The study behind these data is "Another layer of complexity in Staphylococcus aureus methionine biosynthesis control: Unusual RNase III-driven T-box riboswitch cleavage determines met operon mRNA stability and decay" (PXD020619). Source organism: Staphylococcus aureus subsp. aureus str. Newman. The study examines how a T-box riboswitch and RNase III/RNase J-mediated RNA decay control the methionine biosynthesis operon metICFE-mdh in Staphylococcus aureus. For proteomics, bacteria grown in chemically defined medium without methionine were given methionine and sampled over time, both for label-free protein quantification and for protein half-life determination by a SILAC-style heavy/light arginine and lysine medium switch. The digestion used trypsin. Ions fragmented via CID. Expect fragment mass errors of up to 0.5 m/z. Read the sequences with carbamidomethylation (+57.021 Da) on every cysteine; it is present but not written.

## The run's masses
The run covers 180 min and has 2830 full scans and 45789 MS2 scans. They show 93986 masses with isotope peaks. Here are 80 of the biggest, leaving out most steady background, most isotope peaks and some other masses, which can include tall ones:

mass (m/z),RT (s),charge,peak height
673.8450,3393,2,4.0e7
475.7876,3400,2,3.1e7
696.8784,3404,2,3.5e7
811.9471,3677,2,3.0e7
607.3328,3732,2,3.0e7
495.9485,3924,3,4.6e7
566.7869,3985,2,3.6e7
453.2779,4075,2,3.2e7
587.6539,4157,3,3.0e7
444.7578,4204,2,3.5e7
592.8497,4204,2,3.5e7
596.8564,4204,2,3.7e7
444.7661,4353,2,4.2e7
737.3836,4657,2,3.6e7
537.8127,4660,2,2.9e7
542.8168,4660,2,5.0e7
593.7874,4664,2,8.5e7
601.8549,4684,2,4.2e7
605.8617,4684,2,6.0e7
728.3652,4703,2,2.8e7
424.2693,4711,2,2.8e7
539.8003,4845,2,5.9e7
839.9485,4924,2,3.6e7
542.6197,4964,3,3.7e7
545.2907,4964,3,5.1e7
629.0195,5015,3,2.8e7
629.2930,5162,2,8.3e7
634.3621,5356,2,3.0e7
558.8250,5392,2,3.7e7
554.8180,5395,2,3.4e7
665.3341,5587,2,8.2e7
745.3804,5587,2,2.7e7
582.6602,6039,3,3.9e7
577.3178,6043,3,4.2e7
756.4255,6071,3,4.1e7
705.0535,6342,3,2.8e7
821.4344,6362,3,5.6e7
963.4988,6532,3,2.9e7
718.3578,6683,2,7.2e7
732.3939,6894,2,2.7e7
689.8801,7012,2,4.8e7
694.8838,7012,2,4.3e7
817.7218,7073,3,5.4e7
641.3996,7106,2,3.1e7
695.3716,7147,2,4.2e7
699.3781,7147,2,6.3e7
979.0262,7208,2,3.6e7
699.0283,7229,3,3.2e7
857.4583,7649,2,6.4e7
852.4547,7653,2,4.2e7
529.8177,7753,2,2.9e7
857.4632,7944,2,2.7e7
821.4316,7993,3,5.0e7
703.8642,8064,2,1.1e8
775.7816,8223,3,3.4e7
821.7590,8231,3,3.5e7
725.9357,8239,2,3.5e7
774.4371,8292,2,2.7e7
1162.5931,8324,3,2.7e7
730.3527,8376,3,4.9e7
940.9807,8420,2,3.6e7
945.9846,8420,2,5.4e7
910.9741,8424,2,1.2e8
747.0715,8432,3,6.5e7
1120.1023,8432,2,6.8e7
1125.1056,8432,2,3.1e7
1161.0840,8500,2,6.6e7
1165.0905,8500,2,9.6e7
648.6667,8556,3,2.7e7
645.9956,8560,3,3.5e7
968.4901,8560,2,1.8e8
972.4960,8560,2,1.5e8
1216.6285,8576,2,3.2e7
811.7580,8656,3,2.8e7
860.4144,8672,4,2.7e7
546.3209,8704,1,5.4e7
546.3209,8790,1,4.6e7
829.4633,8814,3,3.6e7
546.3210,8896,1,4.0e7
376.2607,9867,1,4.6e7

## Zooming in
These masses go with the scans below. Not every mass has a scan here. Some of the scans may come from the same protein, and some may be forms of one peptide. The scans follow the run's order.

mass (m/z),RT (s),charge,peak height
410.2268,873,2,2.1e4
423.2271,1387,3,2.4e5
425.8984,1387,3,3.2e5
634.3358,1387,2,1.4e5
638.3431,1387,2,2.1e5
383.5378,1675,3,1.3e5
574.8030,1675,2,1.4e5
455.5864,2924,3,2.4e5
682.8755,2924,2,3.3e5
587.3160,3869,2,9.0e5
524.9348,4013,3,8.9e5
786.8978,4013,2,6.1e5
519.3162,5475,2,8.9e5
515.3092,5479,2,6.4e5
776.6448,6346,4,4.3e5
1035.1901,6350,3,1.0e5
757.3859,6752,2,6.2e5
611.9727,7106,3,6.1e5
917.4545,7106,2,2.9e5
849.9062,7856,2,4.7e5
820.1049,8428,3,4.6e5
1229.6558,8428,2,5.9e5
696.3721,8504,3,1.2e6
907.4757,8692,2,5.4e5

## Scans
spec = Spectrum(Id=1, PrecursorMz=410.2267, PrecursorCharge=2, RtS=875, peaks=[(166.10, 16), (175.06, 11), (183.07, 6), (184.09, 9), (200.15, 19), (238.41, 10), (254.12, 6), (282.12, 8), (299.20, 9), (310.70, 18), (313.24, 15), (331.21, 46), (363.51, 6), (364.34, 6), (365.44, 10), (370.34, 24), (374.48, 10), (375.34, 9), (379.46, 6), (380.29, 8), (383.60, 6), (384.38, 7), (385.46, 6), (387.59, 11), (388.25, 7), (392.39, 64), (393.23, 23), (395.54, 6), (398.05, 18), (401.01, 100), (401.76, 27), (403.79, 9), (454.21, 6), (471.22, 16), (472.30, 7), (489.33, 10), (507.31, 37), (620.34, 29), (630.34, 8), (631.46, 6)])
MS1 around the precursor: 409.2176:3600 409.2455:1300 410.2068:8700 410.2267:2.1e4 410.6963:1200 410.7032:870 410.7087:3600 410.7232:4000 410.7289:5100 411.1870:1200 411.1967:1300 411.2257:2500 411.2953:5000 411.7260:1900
Best candidate: AQIHAGGR(+10) 99%
Peak identities: 183.07: b2-NH3; 200.15: b2; 254.12: y5^2; 299.20: y3; 310.70: y6^2; 313.24: b3; 370.34: y4; 401.01: precursor-H2O^2; 489.33: y5-H2O; 507.31: y5; 620.34: y6

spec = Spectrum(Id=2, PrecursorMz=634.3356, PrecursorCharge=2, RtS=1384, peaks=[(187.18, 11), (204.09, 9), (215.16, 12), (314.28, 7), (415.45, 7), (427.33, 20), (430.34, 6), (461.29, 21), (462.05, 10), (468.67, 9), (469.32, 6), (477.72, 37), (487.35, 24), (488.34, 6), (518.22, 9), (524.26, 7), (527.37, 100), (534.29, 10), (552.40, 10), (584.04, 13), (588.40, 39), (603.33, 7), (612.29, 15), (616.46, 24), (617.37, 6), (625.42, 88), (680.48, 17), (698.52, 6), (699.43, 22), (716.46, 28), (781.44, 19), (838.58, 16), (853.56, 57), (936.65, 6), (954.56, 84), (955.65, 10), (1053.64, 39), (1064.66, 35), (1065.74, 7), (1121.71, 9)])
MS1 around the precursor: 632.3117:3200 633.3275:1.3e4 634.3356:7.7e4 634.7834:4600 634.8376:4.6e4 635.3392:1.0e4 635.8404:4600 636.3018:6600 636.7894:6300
Best candidate: TLVTHQTGPEGK 99%
Peak identities: 187.18: a2 or y2-NH3; 204.09: y2; 215.16: b2; 314.28: b3; 415.45: b4; 427.33: y8^2; 430.34: y4; 469.32: y5-H2O; 477.72: y9^2; 487.35: y5; 488.34: y5 isotope; 527.37: y10^2; 534.29: b5-H2O; 552.40: b5; 584.04: y11^2; 588.40: y6; 625.42: precursor-H2O^2; 680.48: b6; 698.52: y7-H2O; 699.43: y7-NH3; 716.46: y7; 781.44: b7; 838.58: b8; 853.56: y8; 936.65: y9-H2O; 954.56: y9; 955.65: y9 isotope; 1053.64: y10; 1064.66: b10; 1065.74: b10 isotope; 1121.71: b11

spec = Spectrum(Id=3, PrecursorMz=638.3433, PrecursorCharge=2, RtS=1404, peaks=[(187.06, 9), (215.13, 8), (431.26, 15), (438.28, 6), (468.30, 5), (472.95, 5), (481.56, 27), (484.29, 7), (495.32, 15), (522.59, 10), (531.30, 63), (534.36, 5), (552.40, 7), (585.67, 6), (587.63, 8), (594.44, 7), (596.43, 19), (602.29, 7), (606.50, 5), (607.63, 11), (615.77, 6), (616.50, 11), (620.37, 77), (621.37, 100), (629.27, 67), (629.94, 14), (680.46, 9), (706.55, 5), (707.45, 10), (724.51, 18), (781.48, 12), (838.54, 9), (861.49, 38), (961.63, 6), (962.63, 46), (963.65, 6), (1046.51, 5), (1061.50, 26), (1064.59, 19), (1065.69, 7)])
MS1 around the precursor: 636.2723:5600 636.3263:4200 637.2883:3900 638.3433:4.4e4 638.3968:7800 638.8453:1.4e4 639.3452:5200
Relative to scan 2, this peptide measures about 8.02 Da heavier. Recurring here: that scan's b2, b5, b6, b7, b8 and b10. Shifted by that mass: scan 2's y4 to 438.28, y5 to 495.32, y6 to 596.43, y7 to 724.51, y8 to 861.49.
Best candidate: TLVTHQTGPEGK(+8) 99%
Peak identities: 187.06: a2; 215.13: b2; 431.26: y8^2; 438.28: y4; 468.30: b9^2; 472.95: y9-H2O^2; 495.32: y5; 531.30: y10^2; 534.36: b5-H2O; 552.40: b5; 596.43: y6; 629.27: precursor-H2O^2; 680.46: b6; 706.55: y7-H2O; 707.45: y7-NH3; 724.51: y7; 781.48: b7; 838.54: b8; 861.49: y8; 962.63: y9; 963.65: y9 isotope; 1046.51: b10-H2O; 1061.50: y10; 1064.59: b10; 1065.69: b10 isotope

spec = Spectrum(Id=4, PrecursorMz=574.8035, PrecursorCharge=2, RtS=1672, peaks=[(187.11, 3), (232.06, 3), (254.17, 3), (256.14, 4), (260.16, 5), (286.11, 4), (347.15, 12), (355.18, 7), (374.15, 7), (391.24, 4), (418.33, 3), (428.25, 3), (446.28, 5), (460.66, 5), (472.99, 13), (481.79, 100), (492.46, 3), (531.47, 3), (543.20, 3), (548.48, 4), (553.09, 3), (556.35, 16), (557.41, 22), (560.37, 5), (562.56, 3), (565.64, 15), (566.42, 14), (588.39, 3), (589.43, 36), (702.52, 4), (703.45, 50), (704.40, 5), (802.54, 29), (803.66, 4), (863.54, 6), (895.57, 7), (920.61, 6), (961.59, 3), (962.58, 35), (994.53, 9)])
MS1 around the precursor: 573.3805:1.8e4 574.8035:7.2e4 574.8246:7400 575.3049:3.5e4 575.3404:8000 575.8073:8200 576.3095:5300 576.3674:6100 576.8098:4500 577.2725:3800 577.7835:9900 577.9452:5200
Best candidate: SVCVNPTHVK(+8) 99%
Peak identities: 187.11: b2; 254.17: y2; 347.15: b3; 391.24: y3; 418.33: a4; 428.25: b4-H2O; 446.28: b4; 472.99: y8-H2O^2; 481.79: y8^2; 492.46: y4; 531.47: y9^2; 543.20: b5-NH3; 560.37: b5; 565.64: precursor-H2O^2; 589.43: y5; 703.45: y6; 704.40: y6 isotope; 802.54: y7; 803.66: y7 isotope; 895.57: b8; 962.58: y8; 994.53: b9

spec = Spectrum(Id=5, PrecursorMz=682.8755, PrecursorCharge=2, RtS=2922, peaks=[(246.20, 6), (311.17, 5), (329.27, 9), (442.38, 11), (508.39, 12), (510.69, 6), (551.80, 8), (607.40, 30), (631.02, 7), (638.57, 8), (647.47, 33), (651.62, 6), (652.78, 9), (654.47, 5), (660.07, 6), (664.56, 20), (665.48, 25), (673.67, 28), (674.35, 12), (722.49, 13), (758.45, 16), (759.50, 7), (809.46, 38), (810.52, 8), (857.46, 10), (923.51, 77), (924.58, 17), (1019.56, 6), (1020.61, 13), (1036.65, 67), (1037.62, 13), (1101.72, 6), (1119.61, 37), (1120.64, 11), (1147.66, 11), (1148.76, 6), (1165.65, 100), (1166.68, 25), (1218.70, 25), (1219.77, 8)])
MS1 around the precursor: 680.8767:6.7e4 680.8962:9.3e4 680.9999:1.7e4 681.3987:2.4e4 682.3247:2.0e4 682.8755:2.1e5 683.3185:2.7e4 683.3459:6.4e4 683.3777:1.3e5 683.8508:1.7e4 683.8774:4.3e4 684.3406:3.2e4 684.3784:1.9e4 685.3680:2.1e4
Best candidate: AKELNSDVYVVK 99%
Peak identities: 246.20: y2; 311.17: b3-H2O; 329.27: b3; 442.38: b4; 508.39: y4; 607.40: y5; 638.57: y11-H2O^2; 647.47: y11^2; 722.49: y6; 758.45: b7; 759.50: b7 isotope; 809.46: y7; 810.52: y7 isotope; 857.46: b8; 923.51: y8; 924.58: y8 isotope; 1019.56: y9-NH3; 1020.61: b9; 1036.65: y9; 1037.62: y9 isotope; 1101.72: b10-H2O; 1119.61: b10; 1120.64: b10 isotope; 1147.66: y10-H2O; 1148.76: y10-H2O isotope; 1165.65: y10; 1166.68: y10 isotope; 1218.70: b11; 1219.77: b11 isotope

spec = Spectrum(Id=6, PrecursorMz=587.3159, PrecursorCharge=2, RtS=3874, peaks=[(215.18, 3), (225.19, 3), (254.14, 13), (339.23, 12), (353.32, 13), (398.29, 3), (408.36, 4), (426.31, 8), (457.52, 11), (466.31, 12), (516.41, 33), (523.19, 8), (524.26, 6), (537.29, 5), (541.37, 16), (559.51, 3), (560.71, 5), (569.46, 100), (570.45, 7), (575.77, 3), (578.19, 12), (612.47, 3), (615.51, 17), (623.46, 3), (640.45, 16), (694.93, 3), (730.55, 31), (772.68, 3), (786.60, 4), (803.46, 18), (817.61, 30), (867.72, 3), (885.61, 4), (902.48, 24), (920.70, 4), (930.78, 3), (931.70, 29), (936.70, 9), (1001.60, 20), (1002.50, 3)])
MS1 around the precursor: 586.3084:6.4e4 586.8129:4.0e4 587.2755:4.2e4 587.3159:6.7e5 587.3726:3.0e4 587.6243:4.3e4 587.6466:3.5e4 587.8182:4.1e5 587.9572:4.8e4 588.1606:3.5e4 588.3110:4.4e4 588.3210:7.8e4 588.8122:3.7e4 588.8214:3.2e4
Best candidate: ELNSDVYVVK(+8) 99%
Peak identities: 215.18: a2; 225.19: b2-H2O; 254.14: y2; 339.23: b3-H2O; 353.32: y3; 426.31: b4-H2O; 457.52: y8-H2O^2; 466.31: y8^2; 516.41: y4; 541.37: b5-H2O; 578.19: precursor-H2O^2; 615.51: y5; 640.45: b6-H2O; 730.55: y6; 803.46: b7-H2O; 817.61: y7; 902.48: b8-H2O; 931.70: y8; 1001.60: b9-H2O

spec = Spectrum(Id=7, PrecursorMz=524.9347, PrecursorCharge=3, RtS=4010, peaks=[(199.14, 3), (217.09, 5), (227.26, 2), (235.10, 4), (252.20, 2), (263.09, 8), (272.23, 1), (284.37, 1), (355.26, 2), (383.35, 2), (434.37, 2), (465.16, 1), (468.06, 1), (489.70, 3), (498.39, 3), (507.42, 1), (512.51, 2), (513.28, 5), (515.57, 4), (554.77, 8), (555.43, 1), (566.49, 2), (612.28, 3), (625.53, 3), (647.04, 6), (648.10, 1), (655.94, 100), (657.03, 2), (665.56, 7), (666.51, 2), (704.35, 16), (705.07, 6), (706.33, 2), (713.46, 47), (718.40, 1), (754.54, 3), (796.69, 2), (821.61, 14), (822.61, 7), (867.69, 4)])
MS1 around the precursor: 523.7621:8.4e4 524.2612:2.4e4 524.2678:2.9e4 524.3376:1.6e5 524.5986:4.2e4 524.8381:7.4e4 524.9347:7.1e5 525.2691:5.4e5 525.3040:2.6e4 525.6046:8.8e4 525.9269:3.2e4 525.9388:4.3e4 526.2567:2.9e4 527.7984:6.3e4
Best candidate: FDSDIQLEYNGK(+8)K(+8) 99%
Peak identities: 263.09: b2; 498.39: y8^2; 625.53: y5; 655.94: y11^2; 704.35: y12-H2O^2; 706.33: b6; 713.46: y12^2; 754.54: y6; 867.69: y7

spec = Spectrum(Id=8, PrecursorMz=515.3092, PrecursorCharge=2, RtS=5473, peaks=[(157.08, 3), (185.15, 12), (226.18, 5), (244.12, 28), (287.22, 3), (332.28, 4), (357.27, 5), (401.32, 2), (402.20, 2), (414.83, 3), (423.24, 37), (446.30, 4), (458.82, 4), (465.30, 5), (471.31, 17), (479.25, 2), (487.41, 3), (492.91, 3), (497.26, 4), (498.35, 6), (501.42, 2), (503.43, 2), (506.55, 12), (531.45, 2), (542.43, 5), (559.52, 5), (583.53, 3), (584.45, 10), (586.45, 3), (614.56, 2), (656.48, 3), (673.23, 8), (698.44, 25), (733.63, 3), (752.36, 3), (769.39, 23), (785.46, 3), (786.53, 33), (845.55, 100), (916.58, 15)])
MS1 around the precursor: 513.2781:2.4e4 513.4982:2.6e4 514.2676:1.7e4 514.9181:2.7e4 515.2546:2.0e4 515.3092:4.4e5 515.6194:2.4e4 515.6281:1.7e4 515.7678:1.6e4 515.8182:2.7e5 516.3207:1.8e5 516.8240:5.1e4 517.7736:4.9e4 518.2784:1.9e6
Best candidate: IAFNINIPK 99%
Peak identities: 185.15: b2; 226.18: y2-H2O; 244.12: y2; 332.28: b3; 357.27: y3; 423.24: y7^2; 446.30: b4; 458.82: y8^2; 471.31: y4; 506.55: precursor-H2O^2; 531.45: a5; 542.43: b5-NH3; 559.52: b5; 584.45: y5; 656.48: b6-NH3; 698.44: y6; 769.39: b7-NH3; 786.53: b7; 845.55: y7; 916.58: y8

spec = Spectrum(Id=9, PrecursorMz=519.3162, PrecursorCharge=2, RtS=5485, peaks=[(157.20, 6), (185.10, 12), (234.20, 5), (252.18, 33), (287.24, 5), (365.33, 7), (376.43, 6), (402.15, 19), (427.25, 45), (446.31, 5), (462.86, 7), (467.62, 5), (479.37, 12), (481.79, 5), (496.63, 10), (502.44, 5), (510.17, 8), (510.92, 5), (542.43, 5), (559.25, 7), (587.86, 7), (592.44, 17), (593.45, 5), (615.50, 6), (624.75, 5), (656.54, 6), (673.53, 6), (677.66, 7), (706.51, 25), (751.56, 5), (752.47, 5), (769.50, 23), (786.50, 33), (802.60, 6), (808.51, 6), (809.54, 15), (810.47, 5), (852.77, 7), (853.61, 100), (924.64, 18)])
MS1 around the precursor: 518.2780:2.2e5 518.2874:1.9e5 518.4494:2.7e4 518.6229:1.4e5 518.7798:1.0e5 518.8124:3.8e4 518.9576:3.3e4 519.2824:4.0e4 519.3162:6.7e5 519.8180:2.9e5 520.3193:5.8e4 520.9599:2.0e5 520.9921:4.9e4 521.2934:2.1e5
Against scan 8, this peptide measures about 8.01 Da heavier. The peaks in common include that scan's b2, b4, b5 and b7. Shifted by that mass: scan 8's y2 to 252.18, y3 to 365.33, y4 to 479.37, y5 to 592.44, y6 to 706.51.
Best candidate: IAFNINIPK(+8) 99%
Peak identities: 157.20: a2; 185.10: b2; 234.20: y2-H2O; 252.18: y2; 365.33: y3; 427.25: y7^2; 446.31: b4; 462.86: y8^2; 479.37: y4; 510.17: precursor-H2O^2; 542.43: b5-NH3; 559.25: b5; 592.44: y5; 593.45: y5 isotope; 656.54: b6-NH3; 673.53: b6; 706.51: y6; 769.50: b7-NH3; 786.50: b7; 853.61: y7; 924.64: y8

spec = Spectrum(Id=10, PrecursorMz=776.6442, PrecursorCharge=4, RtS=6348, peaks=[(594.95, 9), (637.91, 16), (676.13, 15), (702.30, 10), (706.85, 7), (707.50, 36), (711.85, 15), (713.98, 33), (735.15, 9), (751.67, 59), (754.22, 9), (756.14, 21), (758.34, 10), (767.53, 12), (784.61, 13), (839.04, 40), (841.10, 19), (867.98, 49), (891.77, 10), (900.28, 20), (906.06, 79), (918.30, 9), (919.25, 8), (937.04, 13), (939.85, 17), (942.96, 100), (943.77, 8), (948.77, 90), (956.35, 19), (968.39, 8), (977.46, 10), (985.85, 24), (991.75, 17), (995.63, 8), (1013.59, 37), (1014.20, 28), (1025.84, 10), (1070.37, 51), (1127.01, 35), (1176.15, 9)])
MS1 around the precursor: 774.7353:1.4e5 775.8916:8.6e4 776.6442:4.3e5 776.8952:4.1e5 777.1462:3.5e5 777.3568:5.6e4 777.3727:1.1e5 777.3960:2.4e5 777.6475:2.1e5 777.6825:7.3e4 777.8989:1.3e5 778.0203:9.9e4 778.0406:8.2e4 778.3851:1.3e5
Best candidate: MEQNSYVIIDETGIHARPATMLVQTASK 99%
Peak identities: 594.95: y17^3; 637.91: y18^3; 676.13: y19^3; 713.98: y20^3; 751.67: y21^3; 756.14: y14^2; 784.61: y22^3; 839.04: y23^3; 841.10: y16^2; 867.98: y24^3; 891.77: y17^2; 906.06: y25^3; 948.77: y26^3; 956.35: y18^2; 991.75: y27^3; 1013.59: y19^2; 1070.37: y20^2; 1127.01: y21^2; 1176.15: y22^2

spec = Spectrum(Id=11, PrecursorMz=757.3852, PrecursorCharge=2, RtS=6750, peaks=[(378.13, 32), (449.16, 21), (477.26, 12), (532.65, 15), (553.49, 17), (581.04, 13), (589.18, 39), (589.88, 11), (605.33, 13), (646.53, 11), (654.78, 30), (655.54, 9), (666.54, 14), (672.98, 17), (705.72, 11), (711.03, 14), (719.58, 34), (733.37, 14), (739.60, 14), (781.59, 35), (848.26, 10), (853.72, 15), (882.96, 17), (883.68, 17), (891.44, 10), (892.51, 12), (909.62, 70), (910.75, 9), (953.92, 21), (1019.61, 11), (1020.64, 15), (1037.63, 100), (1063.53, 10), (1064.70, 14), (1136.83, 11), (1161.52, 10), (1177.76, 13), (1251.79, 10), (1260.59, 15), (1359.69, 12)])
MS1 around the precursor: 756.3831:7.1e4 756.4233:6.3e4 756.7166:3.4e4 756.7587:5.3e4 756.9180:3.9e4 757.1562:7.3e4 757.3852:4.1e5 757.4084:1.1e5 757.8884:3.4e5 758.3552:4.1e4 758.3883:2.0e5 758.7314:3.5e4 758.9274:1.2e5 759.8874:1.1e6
Best candidate: FDDVQQDIEAVVK(+8) 99%
Peak identities: 378.13: b3; 477.26: b4; 553.49: y5; 605.33: b5; 666.54: y6; 733.37: b6; 781.59: y7; 848.26: b7; 892.51: y8-NH3; 909.62: y8; 910.75: y8 isotope; 1019.61: y9-H2O; 1020.64: y9-NH3; 1037.63: y9; 1136.83: y10; 1161.52: b10; 1251.79: y11; 1260.59: b11; 1359.69: b12

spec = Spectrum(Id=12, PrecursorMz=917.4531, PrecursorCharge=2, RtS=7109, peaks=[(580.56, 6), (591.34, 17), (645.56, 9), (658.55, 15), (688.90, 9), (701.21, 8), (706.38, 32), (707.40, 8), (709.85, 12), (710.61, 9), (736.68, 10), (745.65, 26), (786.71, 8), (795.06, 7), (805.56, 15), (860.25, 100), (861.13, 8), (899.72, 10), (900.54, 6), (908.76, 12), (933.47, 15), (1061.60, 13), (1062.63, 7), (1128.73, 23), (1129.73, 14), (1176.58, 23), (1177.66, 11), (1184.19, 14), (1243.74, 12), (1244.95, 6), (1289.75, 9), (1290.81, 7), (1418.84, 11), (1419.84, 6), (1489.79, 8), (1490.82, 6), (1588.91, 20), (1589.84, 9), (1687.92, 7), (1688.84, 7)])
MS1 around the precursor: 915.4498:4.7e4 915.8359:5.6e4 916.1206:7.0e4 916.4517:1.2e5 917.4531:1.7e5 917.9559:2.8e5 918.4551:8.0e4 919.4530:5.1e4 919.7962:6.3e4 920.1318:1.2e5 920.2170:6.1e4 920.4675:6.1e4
Best candidate: DGRFDDVQQDIEAVVK 99%
Peak identities: 591.34: b5; 645.56: b11^2; 658.55: y6; 706.38: b6; 707.40: b6 isotope; 745.65: b13^2; 795.06: b14^2; 805.56: b7; 860.25: y15^2; 908.76: precursor-H2O^2; 933.47: b8; 1061.60: b9; 1062.63: b9 isotope; 1128.73: y10; 1129.73: y10 isotope; 1176.58: b10; 1177.66: b10 isotope; 1243.74: y11; 1289.75: b11; 1290.81: b11 isotope; 1418.84: b12; 1419.84: b12 isotope; 1489.79: b13; 1490.82: b13 isotope; 1588.91: b14; 1589.84: b14 isotope; 1687.92: b15; 1688.84: b15 isotope

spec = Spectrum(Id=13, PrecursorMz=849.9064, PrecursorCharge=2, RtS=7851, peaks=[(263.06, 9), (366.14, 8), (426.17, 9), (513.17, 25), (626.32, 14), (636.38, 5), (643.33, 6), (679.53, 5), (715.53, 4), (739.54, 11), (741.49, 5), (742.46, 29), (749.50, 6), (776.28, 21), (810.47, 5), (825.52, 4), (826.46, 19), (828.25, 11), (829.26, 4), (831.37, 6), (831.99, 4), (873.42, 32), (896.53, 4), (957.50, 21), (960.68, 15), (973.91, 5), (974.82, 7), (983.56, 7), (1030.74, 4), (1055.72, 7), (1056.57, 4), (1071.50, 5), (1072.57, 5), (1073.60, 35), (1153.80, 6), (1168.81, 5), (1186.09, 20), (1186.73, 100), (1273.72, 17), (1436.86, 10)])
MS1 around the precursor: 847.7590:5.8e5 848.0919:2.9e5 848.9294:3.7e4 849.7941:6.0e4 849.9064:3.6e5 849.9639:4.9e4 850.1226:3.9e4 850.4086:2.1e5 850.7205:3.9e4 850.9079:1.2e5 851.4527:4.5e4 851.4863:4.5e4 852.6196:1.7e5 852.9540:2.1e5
Best candidate: IK(+8)DYDVMSLISYDE 99%
Peak identities: 263.06: y2; 426.17: y3; 513.17: y4; 626.32: y5 or b5-NH3; 643.33: b5; 739.54: y6; 742.46: b6; 826.46: y7; 873.42: b7; 957.50: y8; 960.68: b8; 1055.72: b9-H2O; 1073.60: b9; 1168.81: b10-H2O; 1186.73: b10; 1273.72: b11; 1436.86: b12

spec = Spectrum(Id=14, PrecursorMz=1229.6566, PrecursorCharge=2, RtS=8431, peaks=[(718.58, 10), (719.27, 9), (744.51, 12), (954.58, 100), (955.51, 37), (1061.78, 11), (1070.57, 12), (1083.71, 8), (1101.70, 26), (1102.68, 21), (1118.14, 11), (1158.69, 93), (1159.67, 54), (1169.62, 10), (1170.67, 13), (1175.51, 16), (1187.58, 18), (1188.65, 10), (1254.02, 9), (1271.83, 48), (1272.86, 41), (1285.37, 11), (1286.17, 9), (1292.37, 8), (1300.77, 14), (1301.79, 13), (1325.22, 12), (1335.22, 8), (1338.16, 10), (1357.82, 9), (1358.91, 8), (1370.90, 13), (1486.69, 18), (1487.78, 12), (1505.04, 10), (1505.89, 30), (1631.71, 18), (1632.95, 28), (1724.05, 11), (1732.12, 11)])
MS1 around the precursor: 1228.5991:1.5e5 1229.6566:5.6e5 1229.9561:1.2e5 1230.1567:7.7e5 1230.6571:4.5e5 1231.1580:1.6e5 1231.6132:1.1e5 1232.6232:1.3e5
Best candidate: LADSEVLVCTVIGFPLGASTTATK(+8) 90%
Peak identities: 744.51: y8; 954.58: y10; 955.51: y10 isotope; 1070.57: b10-H2O; 1083.71: y11-H2O; 1101.70: y11; 1102.68: y11 isotope; 1158.69: y12; 1159.67: y12 isotope; 1169.62: b11-H2O; 1170.67: b11-NH3; 1187.58: b11; 1188.65: b11 isotope; 1271.83: y13; 1272.86: y13 isotope; 1300.77: b12; 1301.79: b12 isotope; 1357.82: b13; 1358.91: b13 isotope; 1370.90: y14

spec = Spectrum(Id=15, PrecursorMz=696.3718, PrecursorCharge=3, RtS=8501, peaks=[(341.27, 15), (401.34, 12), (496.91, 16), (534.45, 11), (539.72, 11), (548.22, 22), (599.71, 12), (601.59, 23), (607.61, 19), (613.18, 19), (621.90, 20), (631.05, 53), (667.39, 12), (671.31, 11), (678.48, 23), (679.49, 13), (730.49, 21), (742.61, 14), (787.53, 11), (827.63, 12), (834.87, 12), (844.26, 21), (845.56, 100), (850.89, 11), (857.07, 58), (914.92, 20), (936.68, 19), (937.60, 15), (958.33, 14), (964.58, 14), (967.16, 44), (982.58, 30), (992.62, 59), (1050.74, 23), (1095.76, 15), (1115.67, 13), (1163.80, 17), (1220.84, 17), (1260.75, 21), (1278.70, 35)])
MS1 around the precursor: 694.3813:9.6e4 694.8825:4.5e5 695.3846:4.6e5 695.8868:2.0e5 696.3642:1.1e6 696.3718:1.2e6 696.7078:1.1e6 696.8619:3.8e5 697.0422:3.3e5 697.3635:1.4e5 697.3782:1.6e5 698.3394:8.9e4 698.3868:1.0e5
Best candidate: EK(+8)VNQFLDLFDESLFVK(+8) 99%
Peak identities: 401.34: y3; 496.91: y8^2; 601.59: y5; 607.61: b5; 613.18: b10-H2O^2; 621.90: b10^2; 667.39: y11^2; 730.49: y6; 787.53: b13^2; 827.63: y7-H2O; 844.26: b14^2; 845.56: y7; 958.33: b16-H2O^2; 964.58: b8-H2O; 967.16: b16^2; 982.58: b8; 992.62: y8; 1095.76: b9; 1220.84: y10

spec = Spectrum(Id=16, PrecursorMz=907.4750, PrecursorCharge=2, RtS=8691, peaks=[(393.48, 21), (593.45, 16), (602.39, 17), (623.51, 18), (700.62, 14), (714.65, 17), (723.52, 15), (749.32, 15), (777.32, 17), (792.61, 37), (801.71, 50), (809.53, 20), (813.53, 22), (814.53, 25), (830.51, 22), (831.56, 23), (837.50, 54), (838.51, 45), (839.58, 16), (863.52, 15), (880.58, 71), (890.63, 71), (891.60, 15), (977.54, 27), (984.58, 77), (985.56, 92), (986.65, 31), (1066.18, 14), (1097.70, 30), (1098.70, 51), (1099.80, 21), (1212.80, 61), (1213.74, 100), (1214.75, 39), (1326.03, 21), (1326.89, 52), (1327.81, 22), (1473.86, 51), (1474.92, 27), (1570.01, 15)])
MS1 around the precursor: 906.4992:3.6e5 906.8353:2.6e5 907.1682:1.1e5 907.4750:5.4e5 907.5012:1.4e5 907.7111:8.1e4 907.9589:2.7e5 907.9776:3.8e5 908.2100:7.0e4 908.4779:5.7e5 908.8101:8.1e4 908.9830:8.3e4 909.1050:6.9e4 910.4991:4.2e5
Best candidate: VNQFLDLFDESLFVK 99%
Peak identities: 393.48: y3; 593.45: y5; 602.39: b5; 813.53: b7-NH3; 830.51: b7; 837.50: y7; 977.54: b8; 984.58: y8; 1097.70: y9; 1212.80: y10

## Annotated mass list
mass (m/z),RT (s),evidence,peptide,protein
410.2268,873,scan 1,AQIHAGGR(+10),sucC
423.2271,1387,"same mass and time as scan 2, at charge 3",TLVTHQTGPEGK,sucC
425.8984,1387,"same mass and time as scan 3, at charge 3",TLVTHQTGPEGK(+8),sucC
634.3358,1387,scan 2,TLVTHQTGPEGK,sucC
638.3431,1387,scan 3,TLVTHQTGPEGK(+8),sucC
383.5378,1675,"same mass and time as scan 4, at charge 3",SVCVNPTHVK(+8),deoC1 (or a close relative)
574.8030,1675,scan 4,SVCVNPTHVK(+8),deoC1 (or a close relative)
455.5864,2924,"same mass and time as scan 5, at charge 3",AKELNSDVYVVK,sucC
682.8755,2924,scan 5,AKELNSDVYVVK,sucC
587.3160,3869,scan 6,ELNSDVYVVK(+8),sucC
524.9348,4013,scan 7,FDSDIQLEYNGK(+8)K(+8),ptsH
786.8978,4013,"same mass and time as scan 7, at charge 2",FDSDIQLEYNGK(+8)K(+8),ptsH
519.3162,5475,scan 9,IAFNINIPK(+8),sucC
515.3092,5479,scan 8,IAFNINIPK,sucC
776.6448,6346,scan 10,MEQNSYVIIDETGIHARPATMLVQTASK,ptsH
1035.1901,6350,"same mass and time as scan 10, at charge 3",MEQNSYVIIDETGIHARPATMLVQTASK,ptsH
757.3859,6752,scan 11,FDDVQQDIEAVVK(+8),deoC1 (or a close relative)
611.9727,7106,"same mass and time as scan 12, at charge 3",DGRFDDVQQDIEAVVK,deoC1 (or a close relative)
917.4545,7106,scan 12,DGRFDDVQQDIEAVVK,deoC1 (or a close relative)
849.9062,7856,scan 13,IK(+8)DYDVMSLISYDE,apt
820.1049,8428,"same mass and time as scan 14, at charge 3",LADSEVLVCTVIGFPLGASTTATK(+8),deoC1 (or a close relative)
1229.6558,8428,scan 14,LADSEVLVCTVIGFPLGASTTATK(+8),deoC1 (or a close relative)
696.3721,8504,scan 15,EK(+8)VNQFLDLFDESLFVK(+8),pyrF
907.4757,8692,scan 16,VNQFLDLFDESLFVK,pyrF

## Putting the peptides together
- Scans 1, 2, 3, 5, 6, 8 and 9: 5 peptides of Succinate--CoA ligase [ADP-forming] subunit beta (sucC, A6QGE5). These scans cover residues 35-54, 80-91 and 163-171 of its 388 residues.
- Scans 4, 11, 12 and 14: 4 peptides of Deoxyribose-phosphate aldolase 1 (deoC1, P61108). These scans cover residues 35-44, 50-73 and 99-114 of its 220 residues. Each could also come from a close relative.
- Scans 7 and 10: 2 peptides of Phosphocarrier protein HPr (ptsH, P0A0E3). These scans cover residues 1-41 of its 88 residues.
- Scans 15 and 16: 2 peptides of Orotidine 5'-phosphate decarboxylase (pyrF, A6QGA5). These scans cover residues 15-31 of its 230 residues.